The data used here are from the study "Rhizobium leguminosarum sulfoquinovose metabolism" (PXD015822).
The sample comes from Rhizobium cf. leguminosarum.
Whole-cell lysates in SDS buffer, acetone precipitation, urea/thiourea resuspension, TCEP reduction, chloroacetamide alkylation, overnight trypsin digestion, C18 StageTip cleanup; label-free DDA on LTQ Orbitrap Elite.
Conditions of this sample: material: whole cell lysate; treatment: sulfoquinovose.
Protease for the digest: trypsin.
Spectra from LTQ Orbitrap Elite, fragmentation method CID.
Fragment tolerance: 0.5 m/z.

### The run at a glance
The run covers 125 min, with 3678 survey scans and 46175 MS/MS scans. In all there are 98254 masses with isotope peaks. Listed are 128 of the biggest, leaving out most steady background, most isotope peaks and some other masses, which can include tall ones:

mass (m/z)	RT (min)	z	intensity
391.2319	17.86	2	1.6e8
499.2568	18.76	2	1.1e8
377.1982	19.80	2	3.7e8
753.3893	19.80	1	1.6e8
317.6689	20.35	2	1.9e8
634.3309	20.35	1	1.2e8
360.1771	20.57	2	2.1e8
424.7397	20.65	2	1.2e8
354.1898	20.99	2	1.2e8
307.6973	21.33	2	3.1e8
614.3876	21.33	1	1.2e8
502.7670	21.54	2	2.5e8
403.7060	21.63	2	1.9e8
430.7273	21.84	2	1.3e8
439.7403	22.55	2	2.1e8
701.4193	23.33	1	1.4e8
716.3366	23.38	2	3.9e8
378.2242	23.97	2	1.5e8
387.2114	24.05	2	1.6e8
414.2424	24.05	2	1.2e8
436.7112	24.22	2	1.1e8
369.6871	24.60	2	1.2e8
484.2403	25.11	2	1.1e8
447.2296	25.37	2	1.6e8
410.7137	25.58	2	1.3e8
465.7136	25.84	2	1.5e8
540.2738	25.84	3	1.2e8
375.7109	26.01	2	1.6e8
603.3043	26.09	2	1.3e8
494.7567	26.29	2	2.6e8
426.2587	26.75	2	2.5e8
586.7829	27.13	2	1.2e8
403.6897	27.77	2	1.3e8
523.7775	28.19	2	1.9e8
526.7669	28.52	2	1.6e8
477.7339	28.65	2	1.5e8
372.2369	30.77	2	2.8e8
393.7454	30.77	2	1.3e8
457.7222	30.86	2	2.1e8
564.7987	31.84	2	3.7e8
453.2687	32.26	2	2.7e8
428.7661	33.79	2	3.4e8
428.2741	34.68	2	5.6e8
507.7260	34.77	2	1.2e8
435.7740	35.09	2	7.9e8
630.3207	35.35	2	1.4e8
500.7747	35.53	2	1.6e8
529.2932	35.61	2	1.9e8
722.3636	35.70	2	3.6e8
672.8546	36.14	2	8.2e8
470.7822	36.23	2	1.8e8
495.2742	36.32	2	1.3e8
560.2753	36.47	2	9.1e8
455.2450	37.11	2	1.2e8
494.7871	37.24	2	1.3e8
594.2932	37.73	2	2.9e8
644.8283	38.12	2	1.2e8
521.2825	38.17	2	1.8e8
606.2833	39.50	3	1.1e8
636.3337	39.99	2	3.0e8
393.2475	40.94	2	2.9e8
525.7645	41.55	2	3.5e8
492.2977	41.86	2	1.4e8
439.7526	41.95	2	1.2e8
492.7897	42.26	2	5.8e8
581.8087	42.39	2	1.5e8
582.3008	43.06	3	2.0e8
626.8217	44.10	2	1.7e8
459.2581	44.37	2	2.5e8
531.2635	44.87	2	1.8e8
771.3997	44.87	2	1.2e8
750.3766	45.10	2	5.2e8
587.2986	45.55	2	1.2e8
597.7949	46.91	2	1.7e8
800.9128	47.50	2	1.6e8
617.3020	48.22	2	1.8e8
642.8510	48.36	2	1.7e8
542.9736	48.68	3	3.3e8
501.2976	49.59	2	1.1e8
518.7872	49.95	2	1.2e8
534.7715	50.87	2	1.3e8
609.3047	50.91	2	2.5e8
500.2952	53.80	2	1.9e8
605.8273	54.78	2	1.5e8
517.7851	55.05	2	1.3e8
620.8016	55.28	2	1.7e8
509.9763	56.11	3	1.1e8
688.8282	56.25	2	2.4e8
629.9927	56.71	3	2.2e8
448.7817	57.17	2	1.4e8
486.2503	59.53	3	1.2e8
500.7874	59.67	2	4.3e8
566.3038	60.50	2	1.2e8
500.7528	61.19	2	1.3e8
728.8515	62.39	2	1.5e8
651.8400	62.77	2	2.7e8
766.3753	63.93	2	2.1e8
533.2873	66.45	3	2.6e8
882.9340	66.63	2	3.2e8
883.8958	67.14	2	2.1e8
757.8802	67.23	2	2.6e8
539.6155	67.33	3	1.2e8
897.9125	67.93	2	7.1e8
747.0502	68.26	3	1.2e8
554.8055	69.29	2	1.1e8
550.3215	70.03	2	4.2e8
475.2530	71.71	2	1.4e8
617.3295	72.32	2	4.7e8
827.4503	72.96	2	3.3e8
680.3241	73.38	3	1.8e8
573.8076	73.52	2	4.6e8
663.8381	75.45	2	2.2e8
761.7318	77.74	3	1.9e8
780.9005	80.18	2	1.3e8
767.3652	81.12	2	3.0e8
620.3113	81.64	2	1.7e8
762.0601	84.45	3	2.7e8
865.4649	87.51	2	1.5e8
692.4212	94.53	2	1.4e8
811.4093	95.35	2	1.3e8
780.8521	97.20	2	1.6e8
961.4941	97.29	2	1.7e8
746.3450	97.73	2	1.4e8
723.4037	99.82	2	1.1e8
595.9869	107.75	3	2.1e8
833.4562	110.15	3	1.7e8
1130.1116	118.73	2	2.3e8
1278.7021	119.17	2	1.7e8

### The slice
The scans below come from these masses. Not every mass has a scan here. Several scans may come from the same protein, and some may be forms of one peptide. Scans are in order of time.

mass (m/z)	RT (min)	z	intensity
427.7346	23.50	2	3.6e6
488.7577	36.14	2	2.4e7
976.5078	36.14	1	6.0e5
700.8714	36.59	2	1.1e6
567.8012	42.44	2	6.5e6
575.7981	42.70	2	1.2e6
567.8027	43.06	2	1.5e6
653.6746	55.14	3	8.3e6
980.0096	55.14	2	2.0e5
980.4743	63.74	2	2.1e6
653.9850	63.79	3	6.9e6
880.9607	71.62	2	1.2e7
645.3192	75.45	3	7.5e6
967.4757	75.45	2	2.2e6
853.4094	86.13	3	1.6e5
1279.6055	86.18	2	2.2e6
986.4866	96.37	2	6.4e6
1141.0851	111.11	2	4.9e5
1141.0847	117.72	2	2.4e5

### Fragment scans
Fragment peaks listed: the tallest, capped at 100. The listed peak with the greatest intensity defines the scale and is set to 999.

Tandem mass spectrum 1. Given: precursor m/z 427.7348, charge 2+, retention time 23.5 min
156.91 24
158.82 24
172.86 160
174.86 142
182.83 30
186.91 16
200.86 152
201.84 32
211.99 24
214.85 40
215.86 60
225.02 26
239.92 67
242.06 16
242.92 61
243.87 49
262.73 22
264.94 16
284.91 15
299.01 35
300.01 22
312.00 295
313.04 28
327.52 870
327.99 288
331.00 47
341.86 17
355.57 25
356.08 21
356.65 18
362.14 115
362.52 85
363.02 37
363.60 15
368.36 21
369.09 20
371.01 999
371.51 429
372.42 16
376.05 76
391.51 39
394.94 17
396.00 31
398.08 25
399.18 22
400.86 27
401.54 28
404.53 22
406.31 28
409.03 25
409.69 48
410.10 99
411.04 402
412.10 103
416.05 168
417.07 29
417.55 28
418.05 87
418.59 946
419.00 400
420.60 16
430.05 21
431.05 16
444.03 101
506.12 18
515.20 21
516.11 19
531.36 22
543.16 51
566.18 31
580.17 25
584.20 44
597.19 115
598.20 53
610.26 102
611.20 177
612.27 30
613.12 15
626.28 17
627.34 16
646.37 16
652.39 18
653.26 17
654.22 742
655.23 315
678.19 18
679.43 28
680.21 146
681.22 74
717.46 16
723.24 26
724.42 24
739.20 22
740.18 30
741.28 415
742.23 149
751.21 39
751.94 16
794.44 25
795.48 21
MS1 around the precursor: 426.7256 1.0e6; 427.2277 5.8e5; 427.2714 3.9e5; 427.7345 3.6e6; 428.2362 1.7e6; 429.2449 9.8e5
Suggested sequence: ISGWVHR 0.99
Protein: Aspartate--tRNA(Asp/Asn) ligase (aspS, A0A7Y2R2F3, Rhizobium laguerreae)
Assigned peaks:
| m/z | ion |
|---|---|
| 174.86 | y1 +R |
| 312.00 | y2 +H |
| 411.04 | y3 +V |
| 597.19 | y4 +W |
| 654.22 | y5 +G |
| 327.52 | y5++ |
| 741.28 | y6 +S |
| 371.01 | y6++ |
| 200.86 | b2 +IS |
| 444.03 | b4 +GW |
| 543.16 | b5 +V |
| 680.21 | b6 +H |
| 156.91 | y1-H2O |
| 580.17 | y4-NH3 |
| 723.24 | y6-H2O |
| 362.14 | y6-H2O++ |
| 239.92 | b3-H2O |
| 172.86 | a2 |
| 416.05 | a4 |
| 418.59 | precursor-H2O++ |
| 412.10 | y3 isotope |
| 598.20 | y4 isotope |
| 655.23 | y5 isotope |
| 681.22 | b6 isotope |
| 742.23 | y6 isotope |

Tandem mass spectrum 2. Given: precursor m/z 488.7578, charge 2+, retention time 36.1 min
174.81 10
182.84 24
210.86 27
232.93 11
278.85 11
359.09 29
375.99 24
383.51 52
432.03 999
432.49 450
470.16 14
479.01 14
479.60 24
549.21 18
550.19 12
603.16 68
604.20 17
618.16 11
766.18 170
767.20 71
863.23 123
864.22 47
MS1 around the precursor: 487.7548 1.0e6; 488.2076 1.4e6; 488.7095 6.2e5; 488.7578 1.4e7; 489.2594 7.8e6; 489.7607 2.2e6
Suggested sequence: IPYDEAIR 0.99
Protein: Aspartate--tRNA(Asp/Asn) ligase (aspS, A0A7Y2R2F3, Rhizobium laguerreae)
Assigned peaks:
| m/z | ion |
|---|---|
| 359.09 | y3 +AIR |
| 603.16 | y5 +DE |
| 766.18 | y6 +Y |
| 383.51 | y6++ |
| 863.23 | y7 +P |
| 432.03 | y7++ |
| 210.86 | b2 +IP |
| 618.16 | b5 +YDE |
| 182.84 | a2 |
| 479.60 | precursor-H2O++ |
| 604.20 | y5 isotope |
| 767.20 | y6 isotope |
| 864.22 | y7 isotope |

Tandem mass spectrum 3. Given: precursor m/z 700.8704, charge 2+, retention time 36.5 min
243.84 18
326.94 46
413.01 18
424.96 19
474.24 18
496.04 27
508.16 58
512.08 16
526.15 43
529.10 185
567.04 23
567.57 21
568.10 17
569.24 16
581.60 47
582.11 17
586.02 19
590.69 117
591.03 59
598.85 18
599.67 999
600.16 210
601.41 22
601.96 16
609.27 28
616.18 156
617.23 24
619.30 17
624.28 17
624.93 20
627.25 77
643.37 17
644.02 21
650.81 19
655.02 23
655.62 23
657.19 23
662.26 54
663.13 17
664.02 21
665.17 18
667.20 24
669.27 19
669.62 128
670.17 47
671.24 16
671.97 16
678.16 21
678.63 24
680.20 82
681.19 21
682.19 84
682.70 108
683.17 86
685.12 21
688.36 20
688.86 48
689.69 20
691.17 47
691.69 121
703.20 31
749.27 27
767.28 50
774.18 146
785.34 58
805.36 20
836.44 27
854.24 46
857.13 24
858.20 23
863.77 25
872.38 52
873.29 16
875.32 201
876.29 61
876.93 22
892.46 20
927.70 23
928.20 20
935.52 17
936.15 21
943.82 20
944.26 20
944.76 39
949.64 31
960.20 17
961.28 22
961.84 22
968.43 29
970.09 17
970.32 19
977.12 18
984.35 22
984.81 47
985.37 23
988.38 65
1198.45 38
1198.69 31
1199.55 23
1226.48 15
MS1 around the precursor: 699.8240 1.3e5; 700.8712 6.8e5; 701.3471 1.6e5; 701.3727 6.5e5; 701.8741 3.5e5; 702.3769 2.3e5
Suggested sequence: TTPILTASSPEGAR 0.99
Protein: Aspartate--tRNA(Asp/Asn) ligase (aspS, A0A7Y2R2F3, Rhizobium laguerreae)
Assigned peaks:
| m/z | ion |
|---|---|
| 529.10 | y5 |
| 616.18 | y6 +S |
| 703.20 | y7 +S |
| 774.18 | y8 +A |
| 875.32 | y9 +T |
| 988.38 | y10 +L |
| 599.67 | y12++ +PI |
| 526.15 | b5 |
| 627.25 | b6 +T |
| 785.34 | b8 +AS |
| 872.38 | b9 +S |
| 590.69 | y12-H2O++ |
| 508.16 | b5-H2O |
| 609.27 | b6-H2O |
| 680.20 | b7-H2O |
| 767.28 | b8-H2O |
| 691.69 | precursor-H2O++ |
| 617.23 | y6 isotope |
| 681.19 | b7-H2O isotope |
| 873.29 | b9 isotope |
| 876.29 | y9 isotope |

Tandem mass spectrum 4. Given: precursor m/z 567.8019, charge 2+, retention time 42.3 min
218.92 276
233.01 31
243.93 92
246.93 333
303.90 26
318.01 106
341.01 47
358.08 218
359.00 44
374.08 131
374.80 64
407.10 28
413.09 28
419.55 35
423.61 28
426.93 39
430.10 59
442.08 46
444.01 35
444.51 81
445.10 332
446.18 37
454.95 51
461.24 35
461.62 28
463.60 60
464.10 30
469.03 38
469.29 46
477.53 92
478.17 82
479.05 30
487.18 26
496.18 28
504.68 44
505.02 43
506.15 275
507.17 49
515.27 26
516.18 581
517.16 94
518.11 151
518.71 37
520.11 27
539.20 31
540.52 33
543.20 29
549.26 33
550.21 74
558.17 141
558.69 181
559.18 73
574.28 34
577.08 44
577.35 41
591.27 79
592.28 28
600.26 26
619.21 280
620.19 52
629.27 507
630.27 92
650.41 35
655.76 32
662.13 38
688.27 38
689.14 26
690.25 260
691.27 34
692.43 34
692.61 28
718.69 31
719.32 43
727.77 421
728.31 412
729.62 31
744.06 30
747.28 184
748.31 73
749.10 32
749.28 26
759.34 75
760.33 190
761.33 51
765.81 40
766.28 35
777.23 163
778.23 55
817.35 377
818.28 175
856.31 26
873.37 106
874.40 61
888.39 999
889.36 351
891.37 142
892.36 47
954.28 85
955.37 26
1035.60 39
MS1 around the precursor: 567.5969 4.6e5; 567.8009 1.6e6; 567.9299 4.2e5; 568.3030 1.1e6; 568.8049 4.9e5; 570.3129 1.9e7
Suggested sequence: VFAGMIASNPK 0.99
Protein: Aspartate--tRNA(Asp/Asn) ligase (aspS, A0A7Y2R2F3, Rhizobium laguerreae)
Assigned peaks:
| m/z | ion |
|---|---|
| 243.93 | y2 +PK |
| 358.08 | y3 +N |
| 445.10 | y4 +S |
| 516.18 | y5 +A |
| 629.27 | y6 +I |
| 760.33 | y7 +M |
| 817.35 | y8 +G |
| 888.39 | y9 +A |
| 518.11 | y10++ +F |
| 246.93 | b2 +VF |
| 318.01 | b3 +A |
| 506.15 | b5 +GM |
| 619.21 | b6 +I |
| 690.25 | b7 +A |
| 777.23 | b8 +S |
| 891.37 | b9 +N |
| 759.34 | b8-H2O |
| 873.37 | b9-H2O |
| 218.92 | a2 |
| 478.17 | a5 |
| 558.69 | precursor-H2O++ |
| 359.00 | y3 isotope |
| 446.18 | y4 isotope |
| 507.17 | b5 isotope |
| 517.16 | y5 isotope |
| 620.19 | b6 isotope |
| 630.27 | y6 isotope |
| 691.27 | b7 isotope |
| 761.33 | y7 isotope |
| 778.23 | b8 isotope |
| 818.28 | y8 isotope |
| 889.36 | y9 isotope |
| 892.36 | b9 isotope |

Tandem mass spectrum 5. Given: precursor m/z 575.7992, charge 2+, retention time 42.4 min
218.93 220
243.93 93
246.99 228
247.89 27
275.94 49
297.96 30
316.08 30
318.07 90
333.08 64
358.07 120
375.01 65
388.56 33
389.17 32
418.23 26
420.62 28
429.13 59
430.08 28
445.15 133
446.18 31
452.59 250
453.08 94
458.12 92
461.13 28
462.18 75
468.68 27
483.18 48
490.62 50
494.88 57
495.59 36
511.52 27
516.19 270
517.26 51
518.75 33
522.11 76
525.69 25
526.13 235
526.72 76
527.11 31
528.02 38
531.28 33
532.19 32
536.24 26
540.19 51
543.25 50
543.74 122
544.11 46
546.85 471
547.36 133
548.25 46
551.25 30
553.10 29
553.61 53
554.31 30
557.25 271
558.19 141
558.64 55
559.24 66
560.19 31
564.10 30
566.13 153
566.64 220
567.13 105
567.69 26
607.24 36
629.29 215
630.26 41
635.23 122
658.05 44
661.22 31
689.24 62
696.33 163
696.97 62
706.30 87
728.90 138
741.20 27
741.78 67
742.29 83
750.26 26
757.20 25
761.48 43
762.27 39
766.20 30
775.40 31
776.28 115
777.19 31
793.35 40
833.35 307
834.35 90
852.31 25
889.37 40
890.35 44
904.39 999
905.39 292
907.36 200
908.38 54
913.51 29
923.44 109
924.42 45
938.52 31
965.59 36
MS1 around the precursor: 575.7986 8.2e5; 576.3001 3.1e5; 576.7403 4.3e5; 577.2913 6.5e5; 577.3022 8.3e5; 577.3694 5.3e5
Relative to scan 4, this peptide measures about 15.99 Da heavier. The peaks in common include that scan's b2, b3, y3, y4, y5 and y6. Shifted by that mass: scan 4's b5 to 522.11, b6 to 635.23, b7 to 706.30, b8 to 793.35, b9 to 907.36.
Suggested sequence: VFAGM(+15.99)IASNPK 0.99
Protein: Aspartate--tRNA(Asp/Asn) ligase (aspS, A0A7Y2R2F3, Rhizobium laguerreae)
Assigned peaks:
| m/z | ion |
|---|---|
| 358.07 | y3 +NPK |
| 445.15 | y4 +S |
| 516.19 | y5 +A |
| 629.29 | y6 +I |
| 776.28 | y7 +M(+15.99) |
| 833.35 | y8 +G |
| 904.39 | y9 +A |
| 452.59 | y9++ |
| 526.13 | y10++ +F |
| 246.99 | b2 +VF |
| 318.07 | b3 +A |
| 522.11 | b5 +GM(+15.99) |
| 635.23 | b6 +I |
| 706.30 | b7 +A |
| 793.35 | b8 +S |
| 907.36 | b9 +N |
| 889.37 | b9-H2O |
| 890.35 | b9-NH3 |
| 566.64 | precursor-H2O++ |
| 446.18 | y4 isotope |
| 517.26 | y5 isotope |
| 630.26 | y6 isotope |
| 777.19 | y7 isotope |
| 834.35 | y8 isotope |
| 905.39 | y9 isotope |
| 908.38 | b9 isotope |

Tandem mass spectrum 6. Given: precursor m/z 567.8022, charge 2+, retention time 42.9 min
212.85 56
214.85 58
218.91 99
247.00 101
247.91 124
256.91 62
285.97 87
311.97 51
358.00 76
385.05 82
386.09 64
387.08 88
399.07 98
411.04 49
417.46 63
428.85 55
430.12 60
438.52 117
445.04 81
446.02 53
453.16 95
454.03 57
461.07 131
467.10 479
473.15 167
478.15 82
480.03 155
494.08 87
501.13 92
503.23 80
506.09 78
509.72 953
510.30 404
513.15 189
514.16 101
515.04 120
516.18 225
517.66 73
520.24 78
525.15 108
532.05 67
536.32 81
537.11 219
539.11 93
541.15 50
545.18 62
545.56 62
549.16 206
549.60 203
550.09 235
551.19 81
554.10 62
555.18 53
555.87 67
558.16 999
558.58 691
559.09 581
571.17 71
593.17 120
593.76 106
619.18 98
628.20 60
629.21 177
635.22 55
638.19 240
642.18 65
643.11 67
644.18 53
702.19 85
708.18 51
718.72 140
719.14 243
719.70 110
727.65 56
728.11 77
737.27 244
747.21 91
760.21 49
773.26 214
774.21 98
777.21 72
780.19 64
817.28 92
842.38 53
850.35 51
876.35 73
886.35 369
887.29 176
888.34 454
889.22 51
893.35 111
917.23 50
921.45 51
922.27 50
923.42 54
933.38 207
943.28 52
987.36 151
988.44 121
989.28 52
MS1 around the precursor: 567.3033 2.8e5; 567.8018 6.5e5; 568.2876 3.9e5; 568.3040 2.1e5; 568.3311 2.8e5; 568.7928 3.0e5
Same precursor as scan 4. The peaks in common include scan 4's b5, b6, b8, y4, y5, y6, y8 and y9.
Suggested sequence: VFAGMIASNPK 0.95
Protein: Aspartate--tRNA(Asp/Asn) ligase (aspS, A0A7Y2R2F3, Rhizobium laguerreae)
Assigned peaks:
| m/z | ion |
|---|---|
| 445.04 | y4 |
| 516.18 | y5 +A |
| 629.21 | y6 +I |
| 817.28 | y8 +GM |
| 888.34 | y9 +A |
| 247.00 | b2 +VF |
| 506.09 | b5 +AGM |
| 619.18 | b6 +I |
| 777.21 | b8 +AS |
| 218.91 | a2 |
| 558.58 | precursor-H2O++ |
| 889.22 | y9 isotope |

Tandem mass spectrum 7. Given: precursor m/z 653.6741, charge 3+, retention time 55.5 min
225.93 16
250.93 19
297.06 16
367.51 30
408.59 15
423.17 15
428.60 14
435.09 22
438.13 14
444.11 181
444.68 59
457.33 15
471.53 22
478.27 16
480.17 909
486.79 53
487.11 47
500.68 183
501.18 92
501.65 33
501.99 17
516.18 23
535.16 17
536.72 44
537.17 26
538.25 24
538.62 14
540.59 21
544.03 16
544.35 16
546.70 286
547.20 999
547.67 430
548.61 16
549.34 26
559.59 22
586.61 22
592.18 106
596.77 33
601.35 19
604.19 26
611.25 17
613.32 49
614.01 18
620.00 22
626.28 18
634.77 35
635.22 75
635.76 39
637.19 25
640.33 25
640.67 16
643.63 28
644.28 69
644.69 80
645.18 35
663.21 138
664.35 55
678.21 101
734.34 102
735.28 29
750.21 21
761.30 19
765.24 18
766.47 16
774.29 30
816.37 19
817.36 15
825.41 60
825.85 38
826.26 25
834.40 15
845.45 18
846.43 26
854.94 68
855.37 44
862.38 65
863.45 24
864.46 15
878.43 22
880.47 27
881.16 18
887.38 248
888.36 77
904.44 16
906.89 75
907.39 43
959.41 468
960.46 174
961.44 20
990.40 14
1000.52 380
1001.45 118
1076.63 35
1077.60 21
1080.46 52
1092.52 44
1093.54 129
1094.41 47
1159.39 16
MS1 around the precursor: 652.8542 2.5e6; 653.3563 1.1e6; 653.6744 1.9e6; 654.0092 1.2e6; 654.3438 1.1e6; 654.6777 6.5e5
Suggested sequence: IHPGTFYALPQAPQQYK 0.99
Protein: Aspartate--tRNA(Asp/Asn) ligase (aspS, A0A7Y2R2F3, Rhizobium laguerreae)
Assigned peaks:
| m/z | ion |
|---|---|
| 663.21 | y5 |
| 734.34 | y6 +A |
| 862.38 | y7 +Q |
| 959.41 | y8 +P |
| 480.17 | y8++ |
| 536.72 | y9++ +L |
| 854.94 | y15++ |
| 887.38 | b8 |
| 444.11 | b8++ |
| 1000.52 | b9 +L |
| 500.68 | b9++ |
| 613.32 | b11++ +PQ |
| 825.41 | b15++ |
| 906.89 | b16++ +Y |
| 664.35 | y5 isotope |
| 735.28 | y6 isotope |
| 863.45 | y7 isotope |
| 888.36 | b8 isotope |
| 960.46 | y8 isotope |
| 1001.45 | b9 isotope |

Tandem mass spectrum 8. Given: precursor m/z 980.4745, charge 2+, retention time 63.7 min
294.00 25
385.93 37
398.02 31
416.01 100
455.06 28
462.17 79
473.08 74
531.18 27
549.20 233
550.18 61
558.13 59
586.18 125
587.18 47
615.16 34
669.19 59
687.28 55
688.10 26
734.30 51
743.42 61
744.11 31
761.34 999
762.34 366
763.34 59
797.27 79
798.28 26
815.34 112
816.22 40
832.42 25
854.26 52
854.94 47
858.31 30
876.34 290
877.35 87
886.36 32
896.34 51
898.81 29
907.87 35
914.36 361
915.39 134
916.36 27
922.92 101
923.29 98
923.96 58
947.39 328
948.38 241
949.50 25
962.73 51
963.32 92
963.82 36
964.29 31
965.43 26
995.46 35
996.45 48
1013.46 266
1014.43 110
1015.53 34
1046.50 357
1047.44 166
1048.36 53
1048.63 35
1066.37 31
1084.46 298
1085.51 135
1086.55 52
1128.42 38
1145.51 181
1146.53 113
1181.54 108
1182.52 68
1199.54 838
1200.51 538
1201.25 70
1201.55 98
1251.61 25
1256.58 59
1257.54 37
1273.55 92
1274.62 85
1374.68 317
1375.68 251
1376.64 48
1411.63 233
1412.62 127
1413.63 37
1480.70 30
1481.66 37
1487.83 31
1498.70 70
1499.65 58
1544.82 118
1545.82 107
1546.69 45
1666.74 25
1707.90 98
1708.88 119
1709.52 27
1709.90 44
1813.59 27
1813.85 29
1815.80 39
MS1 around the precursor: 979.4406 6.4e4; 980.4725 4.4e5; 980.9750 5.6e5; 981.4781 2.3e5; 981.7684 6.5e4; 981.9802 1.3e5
Suggested sequence: DHYGITQVVADPDSPAFK 0.99
Protein: Aspartate--tRNA(Asp/Asn) ligase (aspS, A0A7Y2R2F3, Rhizobium laguerreae)
Assigned peaks:
| m/z | ion |
|---|---|
| 294.00 | y2 +FK |
| 462.17 | y4 +PA |
| 549.20 | y5 +S |
| 761.34 | y7 +PD |
| 876.34 | y8 +D |
| 947.39 | y9 +A |
| 1046.50 | y10 +V |
| 1145.51 | y11 +V |
| 1273.55 | y12 +Q |
| 1374.68 | y13 +T |
| 1487.83 | y14 +I |
| 1544.82 | y15 +G |
| 1707.90 | y16 +Y |
| 922.92 | y17++ +H |
| 416.01 | b3 +DHY |
| 473.08 | b4 +G |
| 586.18 | b5 +I |
| 687.28 | b6 +T |
| 815.34 | b7 +Q |
| 914.36 | b8 +V |
| 1013.46 | b9 +V |
| 1084.46 | b10 +A |
| 1199.54 | b11 +D |
| 1411.63 | b13 +PD |
| 1498.70 | b14 +S |
| 1666.74 | b16 +PA |
| 1813.85 | b17 +F |
| 531.18 | y5-H2O |
| 743.42 | y7-H2O |
| 858.31 | y8-H2O |
| 1128.42 | y11-NH3 |
| 1256.58 | y12-NH3 |
| 398.02 | b3-H2O |
| 455.06 | b4-H2O |
| 669.19 | b6-H2O |
| 797.27 | b7-H2O |
| 896.34 | b8-H2O |
| 995.46 | b9-H2O |
| 996.45 | b9-NH3 |
| 1181.54 | b11-H2O |
| 1480.70 | b14-H2O |
| 1481.66 | b14-NH3 |
| 558.13 | a5 |
| 886.36 | a8 |
| 550.18 | y5 isotope |
| 587.18 | b5 isotope |
| 688.10 | b6 isotope |
| 762.34 | y7 isotope |
| 816.22 | b7 isotope |
| 877.35 | y8 isotope |
| 915.39 | b8 isotope |
| 948.38 | y9 isotope |
| 1014.43 | b9 isotope |
| 1047.44 | y10 isotope |
| 1085.51 | b10 isotope |
| 1146.53 | y11 isotope |
| 1200.51 | b11 isotope |
| 1257.54 | y12-NH3 isotope |
| 1274.62 | y12 isotope |
| 1375.68 | y13 isotope |
| 1412.62 | b13 isotope |
| 1499.65 | b14 isotope |
| 1545.82 | y15 isotope |
| 1708.88 | y16 isotope |

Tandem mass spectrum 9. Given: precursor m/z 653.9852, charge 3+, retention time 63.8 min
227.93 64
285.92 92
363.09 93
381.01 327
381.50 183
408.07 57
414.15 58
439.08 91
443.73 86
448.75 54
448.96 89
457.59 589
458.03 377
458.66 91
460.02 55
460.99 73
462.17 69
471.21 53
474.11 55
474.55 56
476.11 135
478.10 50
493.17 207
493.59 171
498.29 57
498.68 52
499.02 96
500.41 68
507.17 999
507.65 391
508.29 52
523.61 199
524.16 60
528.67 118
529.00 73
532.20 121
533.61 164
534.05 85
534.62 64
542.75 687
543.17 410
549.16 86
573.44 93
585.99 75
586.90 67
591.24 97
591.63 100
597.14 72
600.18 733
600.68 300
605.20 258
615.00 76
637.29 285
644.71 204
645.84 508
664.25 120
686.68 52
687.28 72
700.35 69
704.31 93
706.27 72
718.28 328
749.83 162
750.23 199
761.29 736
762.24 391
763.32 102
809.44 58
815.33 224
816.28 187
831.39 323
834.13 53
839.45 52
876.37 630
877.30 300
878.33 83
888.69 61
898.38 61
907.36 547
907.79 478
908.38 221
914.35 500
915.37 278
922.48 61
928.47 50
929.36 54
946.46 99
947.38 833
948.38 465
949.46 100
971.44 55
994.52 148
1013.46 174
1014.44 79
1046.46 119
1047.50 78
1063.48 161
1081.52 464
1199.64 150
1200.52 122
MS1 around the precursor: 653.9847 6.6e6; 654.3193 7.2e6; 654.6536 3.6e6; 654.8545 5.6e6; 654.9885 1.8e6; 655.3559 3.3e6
Same neutral mass as scan 8, at another charge and at about the same time. Shared peaks include scan 8's b8, b9, b11, y5, y7, y8, y9 and y10.
Suggested sequence: DHYGITQVVADPDSPAFK 0.99
Protein: Aspartate--tRNA(Asp/Asn) ligase (aspS, A0A7Y2R2F3, Rhizobium laguerreae)
Assigned peaks:
| m/z | ion |
|---|---|
| 549.16 | y5 |
| 664.25 | y6 +D |
| 761.29 | y7 +P |
| 876.37 | y8 +D |
| 947.38 | y9 +A |
| 474.11 | y9++ |
| 1046.46 | y10 +V |
| 523.61 | y10++ |
| 573.44 | y11++ +V |
| 637.29 | y12++ +Q |
| 687.28 | b6 |
| 815.33 | b7 +Q |
| 914.35 | b8 +V |
| 457.59 | b8++ |
| 1013.46 | b9 +V |
| 507.17 | b9++ |
| 542.75 | b10++ +A |
| 1199.64 | b11 +D |
| 600.18 | b11++ |
| 706.27 | b13++ +PD |
| 750.23 | b14++ +S |
| 907.36 | b17++ +PAF |
| 532.20 | y5-NH3 |
| 591.24 | b11-H2O++ |
| 762.24 | y7 isotope |
| 877.30 | y8 isotope |
| 915.37 | b8 isotope |
| 948.38 | y9 isotope |
| 1014.44 | b9 isotope |
| 1047.50 | y10 isotope |
| 1200.52 | b11 isotope |

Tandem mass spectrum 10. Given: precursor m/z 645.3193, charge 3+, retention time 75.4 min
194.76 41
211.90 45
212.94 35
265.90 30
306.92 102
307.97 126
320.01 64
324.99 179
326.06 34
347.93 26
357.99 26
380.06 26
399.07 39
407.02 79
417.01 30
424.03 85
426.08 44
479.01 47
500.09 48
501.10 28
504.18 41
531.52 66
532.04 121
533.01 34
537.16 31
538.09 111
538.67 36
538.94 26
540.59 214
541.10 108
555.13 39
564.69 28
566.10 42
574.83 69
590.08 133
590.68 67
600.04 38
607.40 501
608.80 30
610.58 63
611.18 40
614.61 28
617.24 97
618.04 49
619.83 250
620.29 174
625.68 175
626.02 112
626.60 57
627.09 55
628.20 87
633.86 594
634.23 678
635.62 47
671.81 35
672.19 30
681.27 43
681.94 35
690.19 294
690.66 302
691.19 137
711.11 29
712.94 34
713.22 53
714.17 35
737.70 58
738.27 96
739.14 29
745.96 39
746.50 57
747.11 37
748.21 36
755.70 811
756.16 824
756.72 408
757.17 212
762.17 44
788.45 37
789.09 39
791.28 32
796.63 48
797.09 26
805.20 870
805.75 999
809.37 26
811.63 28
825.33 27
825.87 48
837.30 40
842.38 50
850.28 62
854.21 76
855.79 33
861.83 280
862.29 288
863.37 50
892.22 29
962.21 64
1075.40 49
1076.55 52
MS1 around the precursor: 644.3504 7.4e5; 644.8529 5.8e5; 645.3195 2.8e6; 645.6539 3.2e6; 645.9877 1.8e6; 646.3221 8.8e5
Suggested sequence: NPIVMEAVTEHFAGSGFK 0.99
Protein: Aspartate--tRNA(Asp/Asn) ligase (aspS, A0A7Y2R2F3, Rhizobium laguerreae)
Assigned peaks:
| m/z | ion |
|---|---|
| 540.59 | y10++ |
| 590.08 | y11++ +V |
| 625.68 | y12++ +A |
| 690.66 | y13++ +E |
| 756.16 | y14++ +M |
| 805.75 | y15++ +V |
| 862.29 | y16++ +I |
| 607.40 | y17+++ +P |
| 324.99 | b3 +NPI |
| 424.03 | b4 +V |
| 738.27 | b7-NH3 |
| 739.14 | b7-NH3 isotope |

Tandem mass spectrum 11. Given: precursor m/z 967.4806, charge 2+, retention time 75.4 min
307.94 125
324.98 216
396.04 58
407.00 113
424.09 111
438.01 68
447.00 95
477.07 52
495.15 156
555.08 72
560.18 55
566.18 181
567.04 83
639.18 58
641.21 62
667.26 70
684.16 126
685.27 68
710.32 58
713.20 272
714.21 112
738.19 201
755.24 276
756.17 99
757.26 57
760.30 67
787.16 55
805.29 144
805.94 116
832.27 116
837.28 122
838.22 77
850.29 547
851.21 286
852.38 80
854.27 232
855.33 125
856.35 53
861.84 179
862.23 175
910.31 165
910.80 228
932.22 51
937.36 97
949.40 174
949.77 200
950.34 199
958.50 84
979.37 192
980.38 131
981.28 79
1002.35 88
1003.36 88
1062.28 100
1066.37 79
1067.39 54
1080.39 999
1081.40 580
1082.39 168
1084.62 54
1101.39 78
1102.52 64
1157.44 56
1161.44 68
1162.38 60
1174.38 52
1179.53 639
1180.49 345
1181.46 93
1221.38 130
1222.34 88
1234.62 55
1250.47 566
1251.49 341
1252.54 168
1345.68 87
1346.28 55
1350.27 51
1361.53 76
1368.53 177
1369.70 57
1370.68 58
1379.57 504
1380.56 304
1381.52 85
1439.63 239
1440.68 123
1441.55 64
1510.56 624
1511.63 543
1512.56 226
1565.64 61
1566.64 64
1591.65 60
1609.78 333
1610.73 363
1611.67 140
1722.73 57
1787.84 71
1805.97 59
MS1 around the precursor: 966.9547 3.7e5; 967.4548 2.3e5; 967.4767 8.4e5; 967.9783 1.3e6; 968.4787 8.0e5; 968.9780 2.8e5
The same neutral mass as scan 10, in a different charge state and at about the same time. The peaks in common include scan 10's b3, b4, y15++ and y16++.
Suggested sequence: NPIVMEAVTEHFAGSGFK 0.99
Protein: Aspartate--tRNA(Asp/Asn) ligase (aspS, A0A7Y2R2F3, Rhizobium laguerreae)
Assigned peaks:
| m/z | ion |
|---|---|
| 438.01 | y4 |
| 495.15 | y5 +G |
| 566.18 | y6 +A |
| 713.20 | y7 +F |
| 850.29 | y8 +H |
| 979.37 | y9 +E |
| 1080.39 | y10 +T |
| 1179.53 | y11 +V |
| 1250.47 | y12 +A |
| 1379.57 | y13 +E |
| 1510.56 | y14 +M |
| 1609.78 | y15 +V |
| 805.29 | y15++ |
| 1722.73 | y16 +I |
| 861.84 | y16++ |
| 910.80 | y17++ +P |
| 324.98 | b3 +NPI |
| 424.09 | b4 +V |
| 555.08 | b5 +M |
| 684.16 | b6 +E |
| 755.24 | b7 +A |
| 854.27 | b8 +V |
| 1221.38 | b11 +TEH |
| 1368.53 | b12 +F |
| 1439.63 | b13 +A |
| 1787.84 | b17 |
| 477.07 | y5-H2O |
| 832.27 | y8-H2O |
| 1062.28 | y10-H2O |
| 1161.44 | y11-H2O |
| 1361.53 | y13-H2O |
| 1591.65 | y15-H2O |
| 307.94 | b3-NH3 |
| 407.00 | b4-NH3 |
| 667.26 | b6-NH3 |
| 738.19 | b7-NH3 |
| 837.28 | b8-NH3 |
| 937.36 | b9-H2O |
| 1066.37 | b10-H2O |
| 1565.64 | b15-H2O |
| 1566.64 | b15-NH3 |
| 958.50 | precursor-H2O++ |
| 567.04 | y6 isotope |
| 685.27 | b6 isotope |
| 714.21 | y7 isotope |
| 756.17 | b7 isotope |
| 838.22 | b8-NH3 isotope |
| 851.21 | y8 isotope |
| 855.33 | b8 isotope |
| 980.38 | y9 isotope |
| 1081.40 | y10 isotope |
| 1180.49 | y11 isotope |
| 1222.34 | b11 isotope |
| 1251.49 | y12 isotope |
| 1369.70 | b12 isotope |
| 1380.56 | y13 isotope |
| 1440.68 | b13 isotope |
| 1511.63 | y14 isotope |
| 1610.73 | y15 isotope |

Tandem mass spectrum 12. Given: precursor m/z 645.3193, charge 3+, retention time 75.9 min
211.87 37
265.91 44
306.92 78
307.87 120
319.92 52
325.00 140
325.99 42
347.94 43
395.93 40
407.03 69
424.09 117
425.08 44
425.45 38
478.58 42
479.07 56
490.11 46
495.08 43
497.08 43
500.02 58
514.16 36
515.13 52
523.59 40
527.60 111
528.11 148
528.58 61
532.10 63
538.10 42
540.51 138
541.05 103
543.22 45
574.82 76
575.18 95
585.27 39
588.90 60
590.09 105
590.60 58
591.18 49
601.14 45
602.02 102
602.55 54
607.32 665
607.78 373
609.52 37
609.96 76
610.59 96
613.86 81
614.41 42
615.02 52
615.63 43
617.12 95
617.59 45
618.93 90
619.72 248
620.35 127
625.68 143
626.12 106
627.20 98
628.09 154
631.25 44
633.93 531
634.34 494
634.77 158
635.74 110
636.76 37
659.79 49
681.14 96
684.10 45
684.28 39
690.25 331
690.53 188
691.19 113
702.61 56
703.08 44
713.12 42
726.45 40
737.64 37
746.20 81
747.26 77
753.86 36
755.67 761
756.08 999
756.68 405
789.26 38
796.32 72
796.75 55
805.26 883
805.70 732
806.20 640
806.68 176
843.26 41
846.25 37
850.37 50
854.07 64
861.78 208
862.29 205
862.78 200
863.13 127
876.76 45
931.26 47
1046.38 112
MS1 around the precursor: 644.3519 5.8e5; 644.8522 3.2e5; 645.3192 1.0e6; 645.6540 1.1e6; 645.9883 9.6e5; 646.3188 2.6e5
The same precursor as scan 10. Shared peaks include that scan's b3, b4, y10++, y12++, y13++, y14++, y15++ and y17+++.
Suggested sequence: NPIVMEAVTEHFAGSGFK 0.99
Protein: Aspartate--tRNA(Asp/Asn) ligase (aspS, A0A7Y2R2F3, Rhizobium laguerreae)
Assigned peaks:
| m/z | ion |
|---|---|
| 850.37 | y8 |
| 541.05 | y10++ +TE |
| 625.68 | y12++ +AV |
| 690.25 | y13++ +E |
| 756.08 | y14++ +M |
| 805.26 | y15++ +V |
| 861.78 | y16++ +I |
| 575.18 | y16+++ |
| 607.32 | y17+++ +P |
| 325.00 | b3 +NPI |
| 424.09 | b4 +V |
| 684.28 | b6 +ME |
| 425.08 | b4 isotope |

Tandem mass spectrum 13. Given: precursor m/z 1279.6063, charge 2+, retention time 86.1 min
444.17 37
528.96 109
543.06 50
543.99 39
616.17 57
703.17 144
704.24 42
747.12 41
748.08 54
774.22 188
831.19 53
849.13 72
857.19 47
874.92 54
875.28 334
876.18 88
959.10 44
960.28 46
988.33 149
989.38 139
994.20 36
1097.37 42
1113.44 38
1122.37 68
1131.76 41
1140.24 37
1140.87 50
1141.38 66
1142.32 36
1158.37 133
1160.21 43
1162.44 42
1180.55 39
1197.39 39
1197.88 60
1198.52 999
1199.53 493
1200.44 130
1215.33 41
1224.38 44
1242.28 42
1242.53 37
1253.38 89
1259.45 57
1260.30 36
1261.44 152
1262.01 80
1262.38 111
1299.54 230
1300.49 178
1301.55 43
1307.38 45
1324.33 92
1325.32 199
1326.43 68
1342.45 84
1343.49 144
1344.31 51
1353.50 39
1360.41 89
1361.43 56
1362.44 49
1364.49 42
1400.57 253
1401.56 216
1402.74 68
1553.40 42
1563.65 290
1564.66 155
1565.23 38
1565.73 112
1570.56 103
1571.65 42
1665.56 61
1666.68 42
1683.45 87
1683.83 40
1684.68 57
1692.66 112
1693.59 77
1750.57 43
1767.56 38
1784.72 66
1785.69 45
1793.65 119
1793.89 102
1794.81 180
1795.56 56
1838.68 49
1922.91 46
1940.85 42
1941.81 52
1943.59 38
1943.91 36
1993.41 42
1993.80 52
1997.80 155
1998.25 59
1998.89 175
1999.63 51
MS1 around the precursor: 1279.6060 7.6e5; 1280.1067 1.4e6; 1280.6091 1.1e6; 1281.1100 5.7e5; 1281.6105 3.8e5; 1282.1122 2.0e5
Relative to scan 3, this peptide measures about 1157.47 Da heavier. Recurring here: scan 3's y5, y6, y7, y8, y9 and y10. Moved by the same mass: that scan's b6 to 1784.72 (b16 here).
Suggested sequence: EMSNVGFTEYTTPILTASSPEGAR 0.99
Protein: Aspartate--tRNA(Asp/Asn) ligase (aspS, A0A7Y2R2F3, Rhizobium laguerreae)
Assigned peaks:
| m/z | ion |
|---|---|
| 528.96 | y5 |
| 616.17 | y6 +S |
| 703.17 | y7 +S |
| 774.22 | y8 +A |
| 875.28 | y9 +T |
| 988.33 | y10 +L |
| 1198.52 | y12 +PI |
| 1299.54 | y13 +T |
| 1400.57 | y14 +T |
| 1563.65 | y15 +Y |
| 1692.66 | y16 +E |
| 1793.65 | y17 +T |
| 1940.85 | y18 +F |
| 1997.80 | y19 +G |
| 1158.37 | b10 |
| 1259.45 | b11 +T |
| 1360.41 | b12 +T |
| 1570.56 | b14 +PI |
| 1784.72 | b16 +LT |
| 857.19 | y9-H2O |
| 1180.55 | y12-H2O |
| 543.06 | b5-H2O |
| 747.12 | b7-H2O |
| 748.08 | b7-NH3 |
| 849.13 | b8-NH3 |
| 1140.24 | b10-H2O |
| 1141.38 | b10-NH3 |
| 1242.28 | b11-NH3 |
| 1342.45 | b12-H2O |
| 1343.49 | b12-NH3 |
| 1665.56 | b15-H2O |
| 1767.56 | b16-NH3 |
| 1838.68 | b17-NH3 |
| 704.24 | y7 isotope |
| 876.18 | y9 isotope |
| 1142.32 | b10-NH3 isotope |
| 1199.53 | y12 isotope |
| 1260.30 | b11 isotope |
| 1300.49 | y13 isotope |
| 1344.31 | b12-NH3 isotope |
| 1361.43 | b12 isotope |
| 1401.56 | y14 isotope |
| 1564.66 | y15 isotope |
| 1571.65 | b14 isotope |
| 1693.59 | y16 isotope |
| 1785.69 | b16 isotope |
| 1941.81 | y18 isotope |

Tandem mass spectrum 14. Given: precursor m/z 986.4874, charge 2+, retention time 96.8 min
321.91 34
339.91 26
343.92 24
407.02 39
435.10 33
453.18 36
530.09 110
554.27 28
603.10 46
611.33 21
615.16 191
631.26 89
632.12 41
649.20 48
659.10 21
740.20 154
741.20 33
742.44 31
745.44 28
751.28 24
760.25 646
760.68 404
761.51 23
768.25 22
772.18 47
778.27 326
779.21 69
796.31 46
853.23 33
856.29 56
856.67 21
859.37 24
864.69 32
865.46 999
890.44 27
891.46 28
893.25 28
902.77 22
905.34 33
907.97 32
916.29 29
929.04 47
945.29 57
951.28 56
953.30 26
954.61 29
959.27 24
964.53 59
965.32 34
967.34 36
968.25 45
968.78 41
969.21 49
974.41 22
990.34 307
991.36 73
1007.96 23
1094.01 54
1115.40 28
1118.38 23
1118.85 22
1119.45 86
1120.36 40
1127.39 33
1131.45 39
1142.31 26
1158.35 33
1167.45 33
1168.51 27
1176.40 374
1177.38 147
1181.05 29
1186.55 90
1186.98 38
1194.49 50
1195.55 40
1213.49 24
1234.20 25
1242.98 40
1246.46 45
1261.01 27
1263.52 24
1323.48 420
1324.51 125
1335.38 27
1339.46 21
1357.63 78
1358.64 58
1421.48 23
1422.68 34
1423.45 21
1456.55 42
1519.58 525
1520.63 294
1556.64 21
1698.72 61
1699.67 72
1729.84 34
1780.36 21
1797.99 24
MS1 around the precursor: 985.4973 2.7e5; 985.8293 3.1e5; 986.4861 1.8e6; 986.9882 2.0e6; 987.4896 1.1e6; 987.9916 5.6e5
Suggested sequence: ELPLPVFGEPDYPEDVR 0.99
Protein: Aspartate--tRNA(Asp/Asn) ligase (aspS, A0A7Y2R2F3, Rhizobium laguerreae)
Assigned peaks:
| m/z | ion |
|---|---|
| 615.16 | y5 |
| 778.27 | y6 +Y |
| 893.25 | y7 +D |
| 990.34 | y8 +P |
| 1119.45 | y9 +E |
| 1176.40 | y10 +G |
| 1323.48 | y11 +F |
| 1422.68 | y12 +V |
| 1519.58 | y13 +P |
| 760.68 | y13++ |
| 1729.84 | y15 +PL |
| 865.46 | y15++ |
| 453.18 | b4 |
| 796.31 | b7 +PVF |
| 1194.49 | b11 |
| 1357.63 | b12 +Y |
| 1698.72 | b15 +PED |
| 1158.35 | y10-H2O |
| 435.10 | b4-H2O |
| 631.26 | b6-H2O |
| 1339.46 | b12-H2O |
| 632.12 | b6-H2O isotope |
| 779.21 | y6 isotope |
| 991.36 | y8 isotope |
| 1120.36 | y9 isotope |
| 1177.38 | y10 isotope |
| 1195.55 | b11 isotope |
| 1324.51 | y11 isotope |
| 1358.64 | b12 isotope |
| 1520.63 | y13 isotope |
| 1699.67 | b15 isotope |

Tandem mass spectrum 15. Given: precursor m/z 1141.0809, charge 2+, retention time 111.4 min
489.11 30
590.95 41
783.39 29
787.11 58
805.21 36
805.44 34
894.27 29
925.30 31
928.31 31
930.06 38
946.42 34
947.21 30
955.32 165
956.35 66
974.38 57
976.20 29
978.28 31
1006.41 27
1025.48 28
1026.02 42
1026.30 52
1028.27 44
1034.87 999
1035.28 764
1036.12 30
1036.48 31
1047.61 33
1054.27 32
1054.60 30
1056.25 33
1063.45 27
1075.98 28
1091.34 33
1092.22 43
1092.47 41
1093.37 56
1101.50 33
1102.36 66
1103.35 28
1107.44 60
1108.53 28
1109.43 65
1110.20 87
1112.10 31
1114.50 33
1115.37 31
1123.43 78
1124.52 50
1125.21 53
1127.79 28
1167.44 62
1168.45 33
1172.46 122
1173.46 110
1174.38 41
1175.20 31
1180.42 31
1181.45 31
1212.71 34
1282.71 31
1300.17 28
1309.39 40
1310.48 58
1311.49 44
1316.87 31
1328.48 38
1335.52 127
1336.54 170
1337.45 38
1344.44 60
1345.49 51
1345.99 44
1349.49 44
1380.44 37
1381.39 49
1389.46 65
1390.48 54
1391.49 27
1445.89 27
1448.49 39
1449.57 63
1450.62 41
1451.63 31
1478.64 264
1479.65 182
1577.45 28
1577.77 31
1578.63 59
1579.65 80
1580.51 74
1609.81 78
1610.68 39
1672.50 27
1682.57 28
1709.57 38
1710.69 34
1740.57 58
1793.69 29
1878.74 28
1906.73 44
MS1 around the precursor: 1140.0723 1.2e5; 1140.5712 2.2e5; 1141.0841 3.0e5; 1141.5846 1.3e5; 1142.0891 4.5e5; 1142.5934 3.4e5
Suggested sequence: TMATGEIELYAQEIEILSAAK 0.90
Protein: Aspartate--tRNA(Asp/Asn) ligase (aspS, A0A7Y2R2F3, Rhizobium laguerreae)
Assigned peaks:
| m/z | ion |
|---|---|
| 489.11 | y5 |
| 1101.50 | y10 |
| 1172.46 | y11 +A |
| 1335.52 | y12 +Y |
| 1577.77 | y14 +EL |
| 946.42 | b9 |
| 1109.43 | b10 +Y |
| 1180.42 | b11 +A |
| 955.32 | y9-H2O |
| 928.31 | b9-H2O |
| 1091.34 | b10-H2O |
| 805.21 | a8 |
| 1173.46 | y11 isotope |

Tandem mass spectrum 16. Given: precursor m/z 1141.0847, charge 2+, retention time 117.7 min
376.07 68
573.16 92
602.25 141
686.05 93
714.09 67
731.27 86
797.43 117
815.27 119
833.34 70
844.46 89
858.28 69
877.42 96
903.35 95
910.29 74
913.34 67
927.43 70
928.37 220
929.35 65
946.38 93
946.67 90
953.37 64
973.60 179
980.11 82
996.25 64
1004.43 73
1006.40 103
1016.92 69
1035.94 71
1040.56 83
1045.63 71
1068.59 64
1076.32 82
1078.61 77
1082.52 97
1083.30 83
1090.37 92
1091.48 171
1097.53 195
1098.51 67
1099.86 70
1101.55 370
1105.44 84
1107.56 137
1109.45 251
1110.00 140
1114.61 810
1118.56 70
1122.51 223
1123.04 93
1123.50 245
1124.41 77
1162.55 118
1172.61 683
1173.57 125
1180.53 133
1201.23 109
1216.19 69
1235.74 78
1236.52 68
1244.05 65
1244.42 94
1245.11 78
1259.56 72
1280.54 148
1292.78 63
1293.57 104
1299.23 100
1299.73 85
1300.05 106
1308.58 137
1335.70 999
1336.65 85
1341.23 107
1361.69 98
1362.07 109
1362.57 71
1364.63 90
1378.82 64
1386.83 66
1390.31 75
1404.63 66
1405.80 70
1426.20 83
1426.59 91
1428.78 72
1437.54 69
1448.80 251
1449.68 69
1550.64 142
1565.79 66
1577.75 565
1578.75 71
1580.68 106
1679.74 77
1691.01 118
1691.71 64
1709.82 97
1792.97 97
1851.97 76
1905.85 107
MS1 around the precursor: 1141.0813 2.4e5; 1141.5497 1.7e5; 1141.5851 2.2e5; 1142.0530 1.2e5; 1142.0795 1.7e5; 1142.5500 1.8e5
The same precursor as scan 15, but 6 min later. Shared peaks include that scan's b9, b10, b11, y10, y11, y12 and y14.
Suggested sequence: TMATGEIELYAQEIEILSAAK 0.99
Protein: Aspartate--tRNA(Asp/Asn) ligase (aspS, A0A7Y2R2F3, Rhizobium laguerreae)
Assigned peaks:
| m/z | ion |
|---|---|
| 376.07 | y4 |
| 602.25 | y6 +IL |
| 731.27 | y7 +E |
| 844.46 | y8 +I |
| 973.60 | y9 +E |
| 1101.55 | y10 +Q |
| 1172.61 | y11 +A |
| 1335.70 | y12 +Y |
| 1448.80 | y13 +L |
| 1577.75 | y14 +E |
| 1691.01 | y15 +I |
| 833.34 | b8 |
| 946.38 | b9 +L |
| 1109.45 | b10 +Y |
| 1180.53 | b11 +A |
| 1308.58 | b12 +Q |
| 1437.54 | b13 +E |
| 1550.64 | b14 +I |
| 1679.74 | b15 +E |
| 1792.97 | b16 +I |
| 1905.85 | b17 +L |
| 573.16 | b6-H2O |
| 815.27 | b8-H2O |
| 928.37 | b9-H2O |
| 1091.48 | b10-H2O |
| 1162.55 | b11-H2O |
| 1173.57 | y11 isotope |
| 1336.65 | y12 isotope |
| 1449.68 | y13 isotope |
| 1578.75 | y14 isotope |

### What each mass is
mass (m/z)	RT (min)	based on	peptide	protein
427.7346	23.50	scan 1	ISGWVHR	aspS
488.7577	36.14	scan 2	IPYDEAIR	aspS
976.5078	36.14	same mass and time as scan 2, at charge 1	IPYDEAIR	aspS
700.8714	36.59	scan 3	TTPILTASSPEGAR	aspS
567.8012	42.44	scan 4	VFAGMIASNPK	aspS
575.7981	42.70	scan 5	VFAGM(+15.99)IASNPK	aspS
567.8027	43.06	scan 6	VFAGMIASNPK	aspS
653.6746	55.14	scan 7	IHPGTFYALPQAPQQYK	aspS
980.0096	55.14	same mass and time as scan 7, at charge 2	IHPGTFYALPQAPQQYK	aspS
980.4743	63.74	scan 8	DHYGITQVVADPDSPAFK	aspS
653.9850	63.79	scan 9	DHYGITQVVADPDSPAFK	aspS
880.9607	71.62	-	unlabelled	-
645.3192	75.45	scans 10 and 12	NPIVMEAVTEHFAGSGFK	aspS
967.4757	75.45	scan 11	NPIVMEAVTEHFAGSGFK	aspS
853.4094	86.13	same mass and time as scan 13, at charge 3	EMSNVGFTEYTTPILTASSPEGAR	aspS
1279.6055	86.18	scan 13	EMSNVGFTEYTTPILTASSPEGAR	aspS
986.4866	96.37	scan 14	ELPLPVFGEPDYPEDVR	aspS
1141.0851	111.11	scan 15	TMATGEIELYAQEIEILSAAK	aspS
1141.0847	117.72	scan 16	TMATGEIELYAQEIEILSAAK	aspS

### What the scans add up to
- Scans 1, 2, 3, 4, 5, 6, 7, 8, 9, 10, 11, 12, 13, 14, 15 and 16: 10 peptides of Aspartate--tRNA(Asp/Asn) ligase (aspS, A0A7Y2R2F3, Rhizobium laguerreae). These scans cover residues 23-29, 43-60, 88-125, 155-178, 186-202, 277-284 and 295-323 of its 596 residues.